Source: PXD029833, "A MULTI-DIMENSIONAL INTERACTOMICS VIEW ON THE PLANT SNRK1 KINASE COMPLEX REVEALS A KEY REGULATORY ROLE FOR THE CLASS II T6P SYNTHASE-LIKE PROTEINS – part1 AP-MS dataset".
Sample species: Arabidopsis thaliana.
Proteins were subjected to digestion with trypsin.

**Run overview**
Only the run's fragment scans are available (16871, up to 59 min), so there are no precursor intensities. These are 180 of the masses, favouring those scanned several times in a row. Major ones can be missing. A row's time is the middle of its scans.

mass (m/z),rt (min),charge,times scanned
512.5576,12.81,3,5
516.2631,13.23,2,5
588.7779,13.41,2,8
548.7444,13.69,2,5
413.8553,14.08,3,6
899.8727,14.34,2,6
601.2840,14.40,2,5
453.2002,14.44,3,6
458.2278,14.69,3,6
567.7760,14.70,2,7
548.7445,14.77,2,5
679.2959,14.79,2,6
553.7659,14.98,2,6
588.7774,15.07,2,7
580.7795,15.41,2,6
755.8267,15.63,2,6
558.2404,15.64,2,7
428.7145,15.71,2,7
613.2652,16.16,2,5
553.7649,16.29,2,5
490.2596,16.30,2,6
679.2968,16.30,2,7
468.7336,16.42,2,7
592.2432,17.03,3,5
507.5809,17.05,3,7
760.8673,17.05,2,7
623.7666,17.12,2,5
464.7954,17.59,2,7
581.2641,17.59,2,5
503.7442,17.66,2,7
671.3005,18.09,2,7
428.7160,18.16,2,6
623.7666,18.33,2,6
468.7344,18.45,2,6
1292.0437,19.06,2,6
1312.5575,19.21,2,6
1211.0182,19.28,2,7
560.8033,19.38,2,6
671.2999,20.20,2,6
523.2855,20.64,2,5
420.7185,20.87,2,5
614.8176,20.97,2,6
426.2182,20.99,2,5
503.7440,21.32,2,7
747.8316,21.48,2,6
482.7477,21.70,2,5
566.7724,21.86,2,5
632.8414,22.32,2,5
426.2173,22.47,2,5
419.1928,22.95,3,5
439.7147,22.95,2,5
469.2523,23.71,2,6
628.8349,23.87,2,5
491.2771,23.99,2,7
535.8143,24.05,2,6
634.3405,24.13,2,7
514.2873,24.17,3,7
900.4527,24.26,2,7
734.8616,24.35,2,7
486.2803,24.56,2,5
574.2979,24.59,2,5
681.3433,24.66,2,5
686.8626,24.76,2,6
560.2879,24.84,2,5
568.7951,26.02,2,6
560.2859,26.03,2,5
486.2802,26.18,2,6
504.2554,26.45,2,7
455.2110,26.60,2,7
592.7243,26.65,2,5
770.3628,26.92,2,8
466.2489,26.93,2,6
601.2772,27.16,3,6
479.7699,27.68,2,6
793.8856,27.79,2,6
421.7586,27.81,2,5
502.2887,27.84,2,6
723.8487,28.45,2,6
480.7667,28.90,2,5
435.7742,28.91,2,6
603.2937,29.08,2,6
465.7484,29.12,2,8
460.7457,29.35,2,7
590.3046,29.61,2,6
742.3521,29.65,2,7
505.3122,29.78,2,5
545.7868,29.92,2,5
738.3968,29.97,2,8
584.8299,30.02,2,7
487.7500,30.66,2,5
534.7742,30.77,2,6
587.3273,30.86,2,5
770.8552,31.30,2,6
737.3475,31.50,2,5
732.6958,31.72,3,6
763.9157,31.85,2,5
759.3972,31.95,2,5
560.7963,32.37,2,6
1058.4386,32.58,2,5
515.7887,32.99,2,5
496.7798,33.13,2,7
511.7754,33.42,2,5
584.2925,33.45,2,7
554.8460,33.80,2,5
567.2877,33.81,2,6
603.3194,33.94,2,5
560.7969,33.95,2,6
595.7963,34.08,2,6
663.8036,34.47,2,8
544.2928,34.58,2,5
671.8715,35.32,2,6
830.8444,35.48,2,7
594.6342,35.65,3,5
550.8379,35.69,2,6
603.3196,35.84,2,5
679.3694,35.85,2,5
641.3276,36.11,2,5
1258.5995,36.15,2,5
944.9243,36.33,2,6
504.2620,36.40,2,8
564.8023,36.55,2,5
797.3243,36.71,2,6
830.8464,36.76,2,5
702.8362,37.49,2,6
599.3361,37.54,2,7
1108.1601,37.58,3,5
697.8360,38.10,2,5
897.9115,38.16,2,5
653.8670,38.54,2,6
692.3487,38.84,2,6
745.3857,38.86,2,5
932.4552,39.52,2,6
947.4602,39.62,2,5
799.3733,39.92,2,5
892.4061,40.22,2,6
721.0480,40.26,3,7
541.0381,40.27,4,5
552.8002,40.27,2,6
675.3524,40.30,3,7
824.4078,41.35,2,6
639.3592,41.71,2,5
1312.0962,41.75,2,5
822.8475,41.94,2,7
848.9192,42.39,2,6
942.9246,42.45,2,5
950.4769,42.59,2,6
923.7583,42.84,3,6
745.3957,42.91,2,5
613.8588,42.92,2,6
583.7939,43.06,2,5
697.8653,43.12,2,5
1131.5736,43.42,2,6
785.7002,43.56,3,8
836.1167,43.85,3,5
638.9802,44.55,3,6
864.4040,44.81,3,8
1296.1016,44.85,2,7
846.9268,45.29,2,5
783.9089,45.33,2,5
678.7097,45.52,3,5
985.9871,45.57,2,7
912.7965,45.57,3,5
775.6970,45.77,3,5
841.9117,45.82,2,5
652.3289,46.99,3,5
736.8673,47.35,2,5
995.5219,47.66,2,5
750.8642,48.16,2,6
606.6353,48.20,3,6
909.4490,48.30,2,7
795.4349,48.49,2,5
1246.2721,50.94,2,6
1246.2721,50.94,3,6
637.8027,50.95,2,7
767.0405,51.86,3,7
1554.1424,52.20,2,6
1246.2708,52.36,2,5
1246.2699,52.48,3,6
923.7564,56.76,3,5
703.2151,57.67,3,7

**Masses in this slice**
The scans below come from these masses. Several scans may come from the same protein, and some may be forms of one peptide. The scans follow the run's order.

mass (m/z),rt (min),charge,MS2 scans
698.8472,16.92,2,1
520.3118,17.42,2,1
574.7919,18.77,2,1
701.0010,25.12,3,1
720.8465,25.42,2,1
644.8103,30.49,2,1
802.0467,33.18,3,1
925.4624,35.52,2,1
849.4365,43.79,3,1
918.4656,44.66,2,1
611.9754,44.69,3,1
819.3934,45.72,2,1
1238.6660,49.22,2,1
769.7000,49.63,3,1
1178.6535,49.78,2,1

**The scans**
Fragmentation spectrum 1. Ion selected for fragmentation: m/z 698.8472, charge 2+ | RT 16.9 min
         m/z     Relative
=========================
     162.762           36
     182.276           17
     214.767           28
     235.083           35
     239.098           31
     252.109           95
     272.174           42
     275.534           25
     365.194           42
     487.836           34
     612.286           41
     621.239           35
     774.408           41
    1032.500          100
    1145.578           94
First choice: NHLEEQQTEIR
Conf.: 90%
Lower-ranked matches: n/a
From: Protein CROWDED NUCLEI 1 (CRWN1, F4HRT5)
Annotated peaks: b2-NH3 235.083 | b2 252.109 | b3 365.194 | y6 774.408 | y8 1032.500 | y9 1145.578

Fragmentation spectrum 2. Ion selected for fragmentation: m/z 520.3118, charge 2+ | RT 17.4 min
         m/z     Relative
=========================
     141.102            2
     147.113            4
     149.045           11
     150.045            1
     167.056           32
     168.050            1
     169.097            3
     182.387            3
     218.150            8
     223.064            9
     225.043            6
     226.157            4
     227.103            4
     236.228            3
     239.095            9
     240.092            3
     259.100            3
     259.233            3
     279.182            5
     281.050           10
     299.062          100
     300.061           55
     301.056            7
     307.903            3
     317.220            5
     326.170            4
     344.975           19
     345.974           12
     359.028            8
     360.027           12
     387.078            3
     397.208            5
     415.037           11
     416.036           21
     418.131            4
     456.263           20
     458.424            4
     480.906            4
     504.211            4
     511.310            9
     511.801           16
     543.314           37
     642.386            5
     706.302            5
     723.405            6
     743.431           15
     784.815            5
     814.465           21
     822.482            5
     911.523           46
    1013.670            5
First choice: KPATVPEVAK
Conf.: 99%
Lower-ranked matches: n/a
From: DUF4057 domain-containing protein (AN1_LOCUS3563, A0A654EFG8)
Annotated peaks: y1 147.113 | y2 218.150 | b2 226.157 | b3-H2O 279.182 | y3 317.220 | internal VPE 326.170 | internal PEVA 397.208 | y9^2+ 456.263 | p-H2O^2+ 511.310 | p-NH3^2+ 511.801 | y5 543.314 | y6 642.386 | b7 723.405 | y7 743.431 | y8 814.465 | b8 822.482 | y9 911.523

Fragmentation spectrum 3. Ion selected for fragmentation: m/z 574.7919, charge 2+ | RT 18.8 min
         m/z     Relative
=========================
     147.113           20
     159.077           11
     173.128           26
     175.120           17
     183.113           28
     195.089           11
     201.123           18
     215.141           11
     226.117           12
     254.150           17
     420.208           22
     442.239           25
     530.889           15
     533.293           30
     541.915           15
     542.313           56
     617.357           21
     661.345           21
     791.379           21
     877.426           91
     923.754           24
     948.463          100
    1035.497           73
First choice: LSASEQLGSEK
Conf.: 99%
Lower-ranked matches: n/a
From: Microtubule-associated protein TORTIFOLIA1 (TOR1, Q9T041)
Annotated peaks: y1 147.113 | internal SA 159.077 | a2 173.128 | b2-H2O 183.113 | b2 201.123 | b3-H2O 254.150 | y4 420.208 | y5 533.293 | y6 661.345 | y8 877.426 | y9 948.463 | y10 1035.497

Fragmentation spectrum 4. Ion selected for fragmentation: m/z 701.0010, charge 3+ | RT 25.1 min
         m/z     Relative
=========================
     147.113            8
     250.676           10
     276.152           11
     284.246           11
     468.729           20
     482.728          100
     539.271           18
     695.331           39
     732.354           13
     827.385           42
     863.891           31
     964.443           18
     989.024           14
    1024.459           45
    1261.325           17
First choice: LEDRPSEHLSETSMNVEK
Conf.: 90%
Lower-ranked matches: n/a
From: AT-rich interactive domain-containing protein 3 (ARID3, Q940Y3)
Annotated peaks: y1 147.113 | y2 276.152 | b8^2+ 482.728 | b9^2+ 539.271 | p-NH3^3+ 695.331 | b13-H2O^2+ 732.354 | b7 827.385 | b15^2+ 863.891 | b8 964.443 | y9 1024.459

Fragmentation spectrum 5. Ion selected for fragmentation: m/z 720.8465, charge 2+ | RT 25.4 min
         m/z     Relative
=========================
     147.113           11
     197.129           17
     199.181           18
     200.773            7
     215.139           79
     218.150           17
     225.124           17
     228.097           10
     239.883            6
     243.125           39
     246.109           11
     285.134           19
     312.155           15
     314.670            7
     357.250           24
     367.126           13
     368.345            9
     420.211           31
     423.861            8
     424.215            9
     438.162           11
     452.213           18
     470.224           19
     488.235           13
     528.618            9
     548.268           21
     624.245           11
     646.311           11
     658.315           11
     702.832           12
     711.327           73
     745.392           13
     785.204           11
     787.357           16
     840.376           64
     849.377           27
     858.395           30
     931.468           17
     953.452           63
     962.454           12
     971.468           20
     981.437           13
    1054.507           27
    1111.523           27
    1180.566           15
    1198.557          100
First choice: ELSGTLEYQSDAK
Conf.: 99%
Lower-ranked matches: n/a
From: DUF4057 domain-containing protein (AN1_LOCUS3563, A0A654EFG8)
Annotated peaks: y1 147.113 | a2 215.139 | y2 218.150 | b2-H2O 225.124 | internal SGT-H2O 228.097 | internal SGT 246.109 | b3-H2O 312.155 | y4 420.211 | b5-H2O 470.224 | b5 488.235 | y5 548.268 | y6 711.327 | y7 840.376 | y8 953.452 | y9 1054.507 | y10 1111.523 | y11-H2O 1180.566 | y11 1198.557

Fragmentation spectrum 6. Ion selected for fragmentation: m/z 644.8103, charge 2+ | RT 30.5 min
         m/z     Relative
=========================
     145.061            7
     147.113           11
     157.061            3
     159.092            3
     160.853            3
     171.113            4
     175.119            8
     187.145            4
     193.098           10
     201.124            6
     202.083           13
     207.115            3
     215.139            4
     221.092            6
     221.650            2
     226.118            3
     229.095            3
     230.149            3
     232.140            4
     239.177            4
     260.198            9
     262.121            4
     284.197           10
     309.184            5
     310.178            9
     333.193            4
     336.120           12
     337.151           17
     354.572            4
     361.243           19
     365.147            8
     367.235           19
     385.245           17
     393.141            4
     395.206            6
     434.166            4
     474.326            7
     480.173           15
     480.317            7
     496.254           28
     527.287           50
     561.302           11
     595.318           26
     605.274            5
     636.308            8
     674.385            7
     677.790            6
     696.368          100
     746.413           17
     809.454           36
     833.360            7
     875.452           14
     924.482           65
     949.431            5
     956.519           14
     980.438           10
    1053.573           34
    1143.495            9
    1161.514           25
First choice: SGGYDITVTYGR
Conf.: 99%
Lower-ranked matches: n/a
From: Uncharacterized protein (AXX17_At3g31880, A0A178VBF3)
Annotated peaks: b2 145.061 | y1 175.119 | internal IT-CO 187.145 | internal GY-CO 193.098 | internal TV 201.124 | b3 202.083 | internal IT 215.139 | internal GY 221.092 | y2 232.140 | internal GYD 336.120 | a4 337.151 | b4 365.147 | internal GGYD 393.141 | y3 395.206 | b5 480.173 | y4 496.254 | y5 595.318 | p-NH3^2+ 636.308 | y6 696.368 | y7 809.454 | y8 924.482

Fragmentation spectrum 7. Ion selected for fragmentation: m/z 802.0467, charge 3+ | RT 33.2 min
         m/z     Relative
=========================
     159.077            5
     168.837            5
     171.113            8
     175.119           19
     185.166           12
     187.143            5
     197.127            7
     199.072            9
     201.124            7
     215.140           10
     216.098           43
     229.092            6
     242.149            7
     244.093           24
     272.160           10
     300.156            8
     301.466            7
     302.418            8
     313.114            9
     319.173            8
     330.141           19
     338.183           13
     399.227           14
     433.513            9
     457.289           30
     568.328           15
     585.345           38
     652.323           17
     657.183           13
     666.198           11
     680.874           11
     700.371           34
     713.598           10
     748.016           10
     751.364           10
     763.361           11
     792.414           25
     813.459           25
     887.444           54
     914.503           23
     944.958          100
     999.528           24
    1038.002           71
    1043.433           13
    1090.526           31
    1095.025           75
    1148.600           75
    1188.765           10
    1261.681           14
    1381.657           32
First choice: TNNWDNSSSHISFTIDQPGKR
Conf.: 99%
Lower-ranked matches: n/a
From: Transcription factor bHLH129 (BHLH129, Q9ZW81)
Annotated peaks: y1 175.119 | internal TI-CO 187.143 | internal TI-H2O 197.127 | b2-NH3 199.072 | internal IS 201.124 | internal TI 215.140 | b2 216.098 | internal NN 229.092 | internal DQ 244.093 | b3-NH3 313.114 | b3 330.141 | internal SHI 338.183 | y4 457.289 | y5-NH3 568.328 | y5 585.345 | y6 700.371 | y7 813.459 | y16^2+ 887.444 | y8 914.503 | y17^2+ 944.958 | y18^2+ 1038.002 | y19^2+ 1095.025 | y10 1148.600 | y11 1261.681

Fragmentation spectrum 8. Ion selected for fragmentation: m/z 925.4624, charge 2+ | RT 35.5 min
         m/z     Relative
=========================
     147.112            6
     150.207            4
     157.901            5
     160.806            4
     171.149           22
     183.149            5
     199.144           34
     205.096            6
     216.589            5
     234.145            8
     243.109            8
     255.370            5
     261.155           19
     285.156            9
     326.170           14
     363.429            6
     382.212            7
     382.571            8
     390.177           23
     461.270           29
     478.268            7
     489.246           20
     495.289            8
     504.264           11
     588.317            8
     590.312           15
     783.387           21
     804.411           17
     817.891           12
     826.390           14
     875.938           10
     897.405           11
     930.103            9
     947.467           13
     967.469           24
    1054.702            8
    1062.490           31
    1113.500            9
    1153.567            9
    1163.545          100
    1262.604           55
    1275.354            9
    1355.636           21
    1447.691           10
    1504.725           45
First choice: VVFGGQVTDEEVESLNK
Conf.: 99%
Lower-ranked matches: n/a
From: DUF4057 domain-containing protein (AN1_LOCUS3563, A0A654EFG8)
Annotated peaks: y1 147.112 | a2 171.149 | b2 199.144 | internal FG 205.096 | internal GGQ 243.109 | y2 261.155 | internal GQV 285.156 | internal FGGQ 390.177 | y4 461.270 | b6 588.317 | y5 590.312 | y15-NH3^2+ 817.891 | y15^2+ 826.390 | y16^2+ 875.938 | y8 947.467 | y9 1062.490 | y10 1163.545 | y11 1262.604 | y13 1447.691 | y14 1504.725

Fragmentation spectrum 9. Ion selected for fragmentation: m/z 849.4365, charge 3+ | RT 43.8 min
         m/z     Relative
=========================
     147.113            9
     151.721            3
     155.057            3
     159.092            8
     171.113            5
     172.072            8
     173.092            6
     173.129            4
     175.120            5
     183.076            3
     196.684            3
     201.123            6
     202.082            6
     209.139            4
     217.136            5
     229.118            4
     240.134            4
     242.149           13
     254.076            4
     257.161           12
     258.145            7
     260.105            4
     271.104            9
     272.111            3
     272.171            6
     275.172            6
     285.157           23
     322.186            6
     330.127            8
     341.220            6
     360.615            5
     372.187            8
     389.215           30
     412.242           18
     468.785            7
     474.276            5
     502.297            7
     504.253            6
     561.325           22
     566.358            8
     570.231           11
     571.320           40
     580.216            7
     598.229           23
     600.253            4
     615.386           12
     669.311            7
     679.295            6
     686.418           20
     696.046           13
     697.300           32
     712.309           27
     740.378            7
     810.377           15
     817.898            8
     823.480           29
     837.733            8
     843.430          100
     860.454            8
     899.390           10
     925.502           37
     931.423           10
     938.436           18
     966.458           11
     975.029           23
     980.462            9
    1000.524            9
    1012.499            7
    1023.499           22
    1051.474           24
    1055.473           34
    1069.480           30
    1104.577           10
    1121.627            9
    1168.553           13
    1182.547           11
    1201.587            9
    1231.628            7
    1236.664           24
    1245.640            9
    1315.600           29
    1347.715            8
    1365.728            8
First choice: EAEMHVLQMIQDGQIHALINQK
Conf.: 99%
Lower-ranked matches: n/a
From: COP9 signalosome complex subunit 3 (CSN3, Q8W575)
Annotated peaks: y1 147.113 | a2 173.092 | b2-H2O 183.076 | internal LQ 242.149 | y2-H2O 257.161 | y2-NH3 258.145 | internal QM 260.105 | y2 275.172 | internal IHA 322.186 | b3 330.127 | internal VLQ 341.220 | y3-NH3 372.187 | y3 389.215 | y7^2+ 412.242 | y8^2+ 468.785 | y4 502.297 | y10^2+ 561.325 | a5 570.231 | b5-H2O 580.216 | b5 598.229 | y5 615.386 | b6-H2O 679.295 | y6 686.418 | b6 697.300 | b7 810.377 | y7 823.480 | p-H2O^3+ 843.430 | y15-NH3^2+ 860.454 | y16^2+ 925.502 | b8 938.436 | b17^2+ 966.458 | y17^2+ 975.029 | b9-H2O 1051.474 | b9 1069.480 | y10 1121.627 | b10 1182.547 | y11 1236.664 | y12-NH3 1347.715

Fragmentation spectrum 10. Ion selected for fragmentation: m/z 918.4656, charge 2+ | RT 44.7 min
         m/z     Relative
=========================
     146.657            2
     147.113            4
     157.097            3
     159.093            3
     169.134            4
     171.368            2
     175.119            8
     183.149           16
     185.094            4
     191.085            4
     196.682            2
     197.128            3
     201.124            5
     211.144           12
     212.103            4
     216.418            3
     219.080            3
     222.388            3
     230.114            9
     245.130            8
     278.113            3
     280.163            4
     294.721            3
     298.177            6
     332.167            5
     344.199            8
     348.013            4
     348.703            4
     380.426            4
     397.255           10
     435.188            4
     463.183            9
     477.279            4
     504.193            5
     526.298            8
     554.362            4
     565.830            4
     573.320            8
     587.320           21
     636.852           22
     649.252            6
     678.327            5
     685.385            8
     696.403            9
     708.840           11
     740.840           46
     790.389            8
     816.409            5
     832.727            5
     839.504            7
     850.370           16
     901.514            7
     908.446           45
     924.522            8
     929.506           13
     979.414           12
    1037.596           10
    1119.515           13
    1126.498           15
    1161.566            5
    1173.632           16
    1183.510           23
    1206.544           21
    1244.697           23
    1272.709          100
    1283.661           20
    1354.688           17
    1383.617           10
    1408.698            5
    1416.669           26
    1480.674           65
First choice: QTSYADMLDLAVEHIK picked at isotope +2
Conf.: 99%
Lower-ranked matches: n/a
From: Transcription factor bHLH129 (BHLH129, Q9ZW81)
Annotated peaks: y1 147.113 | b2-H2O 212.103 | b2 230.114 | y3 397.255 | b4-NH3 463.183 | y4 526.298 | b6-NH3 649.252 | y6 696.403 | p-H2O^2+ 908.446 | y8 924.522 | y9 1037.596 | y11 1283.661 | y12 1354.688

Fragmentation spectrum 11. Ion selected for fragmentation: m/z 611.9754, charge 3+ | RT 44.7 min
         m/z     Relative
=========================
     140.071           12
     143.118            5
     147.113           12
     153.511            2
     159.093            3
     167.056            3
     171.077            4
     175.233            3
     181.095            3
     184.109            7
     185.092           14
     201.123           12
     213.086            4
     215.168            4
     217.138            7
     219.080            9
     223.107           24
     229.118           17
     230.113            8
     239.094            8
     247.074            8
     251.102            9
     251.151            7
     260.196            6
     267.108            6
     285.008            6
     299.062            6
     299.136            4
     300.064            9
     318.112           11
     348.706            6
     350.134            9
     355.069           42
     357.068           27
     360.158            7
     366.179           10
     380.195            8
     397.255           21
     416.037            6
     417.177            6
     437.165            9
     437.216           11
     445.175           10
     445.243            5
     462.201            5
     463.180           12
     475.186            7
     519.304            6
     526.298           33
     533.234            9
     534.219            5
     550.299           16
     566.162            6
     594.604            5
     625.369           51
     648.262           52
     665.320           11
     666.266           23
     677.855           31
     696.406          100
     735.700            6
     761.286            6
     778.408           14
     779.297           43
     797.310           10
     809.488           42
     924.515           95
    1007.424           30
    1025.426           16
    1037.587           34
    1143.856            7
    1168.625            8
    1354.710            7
First choice: QTSYADMLDLAVEHIK
Conf.: 99%
Lower-ranked matches: n/a
From: Transcription factor bHLH129 (BHLH129, Q9ZW81)
Annotated peaks: y1 147.113 | internal LD-CO 201.123 | b2-NH3 213.086 | internal DM-CO 219.080 | internal SY-CO 223.107 | internal LD 229.118 | b2 230.113 | internal DM 247.074 | internal SY 251.102 | internal HI 251.151 | y2 260.196 | internal EH 267.108 | b3-H2O 299.136 | internal ADM 318.112 | y6^2+ 348.706 | internal YAD 350.134 | internal DML 360.158 | internal VEH 366.179 | internal EHI 380.195 | y3 397.255 | internal SYAD 437.165 | internal AVEH 437.216 | b4-H2O 462.201 | b4-NH3 463.180 | internal DMLD 475.186 | y9^2+ 519.304 | y4 526.298 | b5-H2O 533.234 | b5-NH3 534.219 | y5 625.369 | b6-H2O 648.262 | b6 666.266 | y12^2+ 677.855 | y6 696.406 | b7-H2O 779.297 | b7 797.310 | y7 809.488 | y8 924.515 | b9-H2O 1007.424 | b9 1025.426 | y9 1037.587 | y10 1168.625 | y12 1354.710

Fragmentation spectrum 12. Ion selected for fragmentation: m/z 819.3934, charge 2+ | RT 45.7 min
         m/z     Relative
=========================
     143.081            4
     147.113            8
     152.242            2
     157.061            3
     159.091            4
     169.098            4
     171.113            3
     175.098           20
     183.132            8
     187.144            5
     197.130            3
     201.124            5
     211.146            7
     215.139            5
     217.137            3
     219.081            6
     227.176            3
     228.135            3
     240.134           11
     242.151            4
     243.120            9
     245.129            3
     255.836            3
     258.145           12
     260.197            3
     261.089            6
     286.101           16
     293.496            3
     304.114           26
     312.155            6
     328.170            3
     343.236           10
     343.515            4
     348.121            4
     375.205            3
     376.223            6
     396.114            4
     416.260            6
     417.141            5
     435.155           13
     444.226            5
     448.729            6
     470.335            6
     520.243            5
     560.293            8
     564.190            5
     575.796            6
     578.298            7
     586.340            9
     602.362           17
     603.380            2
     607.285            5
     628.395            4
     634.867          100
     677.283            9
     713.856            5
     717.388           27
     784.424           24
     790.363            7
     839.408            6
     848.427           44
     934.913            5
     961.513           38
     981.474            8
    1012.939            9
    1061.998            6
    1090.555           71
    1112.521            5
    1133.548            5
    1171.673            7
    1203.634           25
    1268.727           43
First choice: SSEMIEIMDSVIQR
Conf.: 99%
Lower-ranked matches: n/a
From: COP9 signalosome complex subunit 3 (CSN3, Q8W575)
Annotated peaks: b2-H2O 157.061 | b3-H2O 286.101 | b3 304.114 | internal SEM 348.121 | y3 416.260 | b4-H2O 417.141 | b4 435.155 | y5 602.362 | b6 677.283 | y6 717.388 | b7 790.363 | y7 848.427 | y8 961.513 | y9 1090.555 | y10 1203.634

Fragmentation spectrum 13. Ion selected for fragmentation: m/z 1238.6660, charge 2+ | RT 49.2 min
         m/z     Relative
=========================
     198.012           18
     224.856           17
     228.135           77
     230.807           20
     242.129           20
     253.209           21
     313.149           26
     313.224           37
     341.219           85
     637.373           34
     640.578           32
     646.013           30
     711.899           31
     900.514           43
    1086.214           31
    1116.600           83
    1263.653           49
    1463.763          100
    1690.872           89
First choice: AGVLVGTGMGGLTVFSEGVQNLIEK
Conf.: 90%
Lower-ranked matches: n/a
From: 3-oxoacyl-[acyl-carrier-protein] synthase I, chloroplastic (KAS1, P52410)
Annotated peaks: b3 228.135 | a4 313.224 | b4 341.219 | b8-H2O 637.373 | y8 900.514 | y10 1116.600 | y11 1263.653 | y13 1463.763 | y16 1690.872

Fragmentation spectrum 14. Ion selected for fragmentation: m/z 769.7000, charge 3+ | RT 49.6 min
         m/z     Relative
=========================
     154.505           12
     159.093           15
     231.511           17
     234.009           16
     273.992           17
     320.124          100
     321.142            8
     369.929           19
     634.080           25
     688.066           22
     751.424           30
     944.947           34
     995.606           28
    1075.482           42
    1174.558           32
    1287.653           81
First choice: DGFVMGEGAGVLVMESLEHAMK
Conf.: 60%
Lower-ranked matches: n/a
From: 3-oxoacyl-[acyl-carrier-protein] synthase I, chloroplastic (KAS1, P52410), if the peptide is right
Annotated peaks: b3 320.124 | y18^2+ 944.947 | y9 1075.482 | y10 1174.558 | y11 1287.653

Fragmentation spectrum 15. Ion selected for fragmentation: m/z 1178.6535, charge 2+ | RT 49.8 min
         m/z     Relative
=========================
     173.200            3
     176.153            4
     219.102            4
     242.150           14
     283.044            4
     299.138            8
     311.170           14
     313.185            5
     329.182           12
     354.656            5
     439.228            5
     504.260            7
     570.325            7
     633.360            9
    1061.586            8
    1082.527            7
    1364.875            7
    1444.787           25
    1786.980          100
First choice: LQSVAAPLLSSLDSLVEAQTVSK
Conf.: 60%
Lower-ranked matches: n/a
From: Exocyst complex component SEC15B (SEC15B, F4JHH5), if the peptide is right
Annotated peaks: b2 242.150 | b3-H2O 311.170 | b3 329.182 | b6 570.325 | y6 633.360 | y10 1061.586 | y17 1786.980

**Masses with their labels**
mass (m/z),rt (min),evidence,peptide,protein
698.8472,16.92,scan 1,NHLEEQQTEIR,CRWN1
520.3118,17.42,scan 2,KPATVPEVAK,DUF4057 domain-containing protein (A0A654EFG8)
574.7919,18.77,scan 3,LSASEQLGSEK,TOR1
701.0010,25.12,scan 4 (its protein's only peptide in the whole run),LEDRPSEHLSETSMNVEK,ARID3 (rests on one peptide)
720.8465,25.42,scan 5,ELSGTLEYQSDAK,DUF4057 domain-containing protein (A0A654EFG8)
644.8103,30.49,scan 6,SGGYDITVTYGR,Uncharacterized protein (A0A178VBF3)
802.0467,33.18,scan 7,TNNWDNSSSHISFTIDQPGKR,BHLH129
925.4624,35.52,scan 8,VVFGGQVTDEEVESLNK,DUF4057 domain-containing protein (A0A654EFG8)
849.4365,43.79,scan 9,EAEMHVLQMIQDGQIHALINQK,CSN3
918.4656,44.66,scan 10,QTSYADMLDLAVEHIK picked at isotope +2,BHLH129
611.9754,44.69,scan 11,QTSYADMLDLAVEHIK,BHLH129
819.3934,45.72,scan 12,SSEMIEIMDSVIQR,CSN3
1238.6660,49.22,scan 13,AGVLVGTGMGGLTVFSEGVQNLIEK,KAS1
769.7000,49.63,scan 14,DGFVMGEGAGVLVMESLEHAMK (uncertain),"KAS1, if the peptide is right"
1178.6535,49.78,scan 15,LQSVAAPLLSSLDSLVEAQTVSK (uncertain),"SEC15B, if the peptide is right"

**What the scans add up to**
- Scans 2, 5 and 8: 3 peptides of DUF4057 domain-containing protein (AN1_LOCUS3563, A0A654EFG8). These scans cover residues 50-66, 132-141 and 144-156 of its 286 residues.
- Scans 7, 10 and 11: 2 peptides of Transcription factor bHLH129 (BHLH129, Q9ZW81). These scans cover residues 173-193 and 272-287 of its 297 residues.
- Scans 9 and 12: 2 peptides of COP9 signalosome complex subunit 3 (CSN3, Q8W575). These scans cover residues 333-354 and 369-382 of its 429 residues.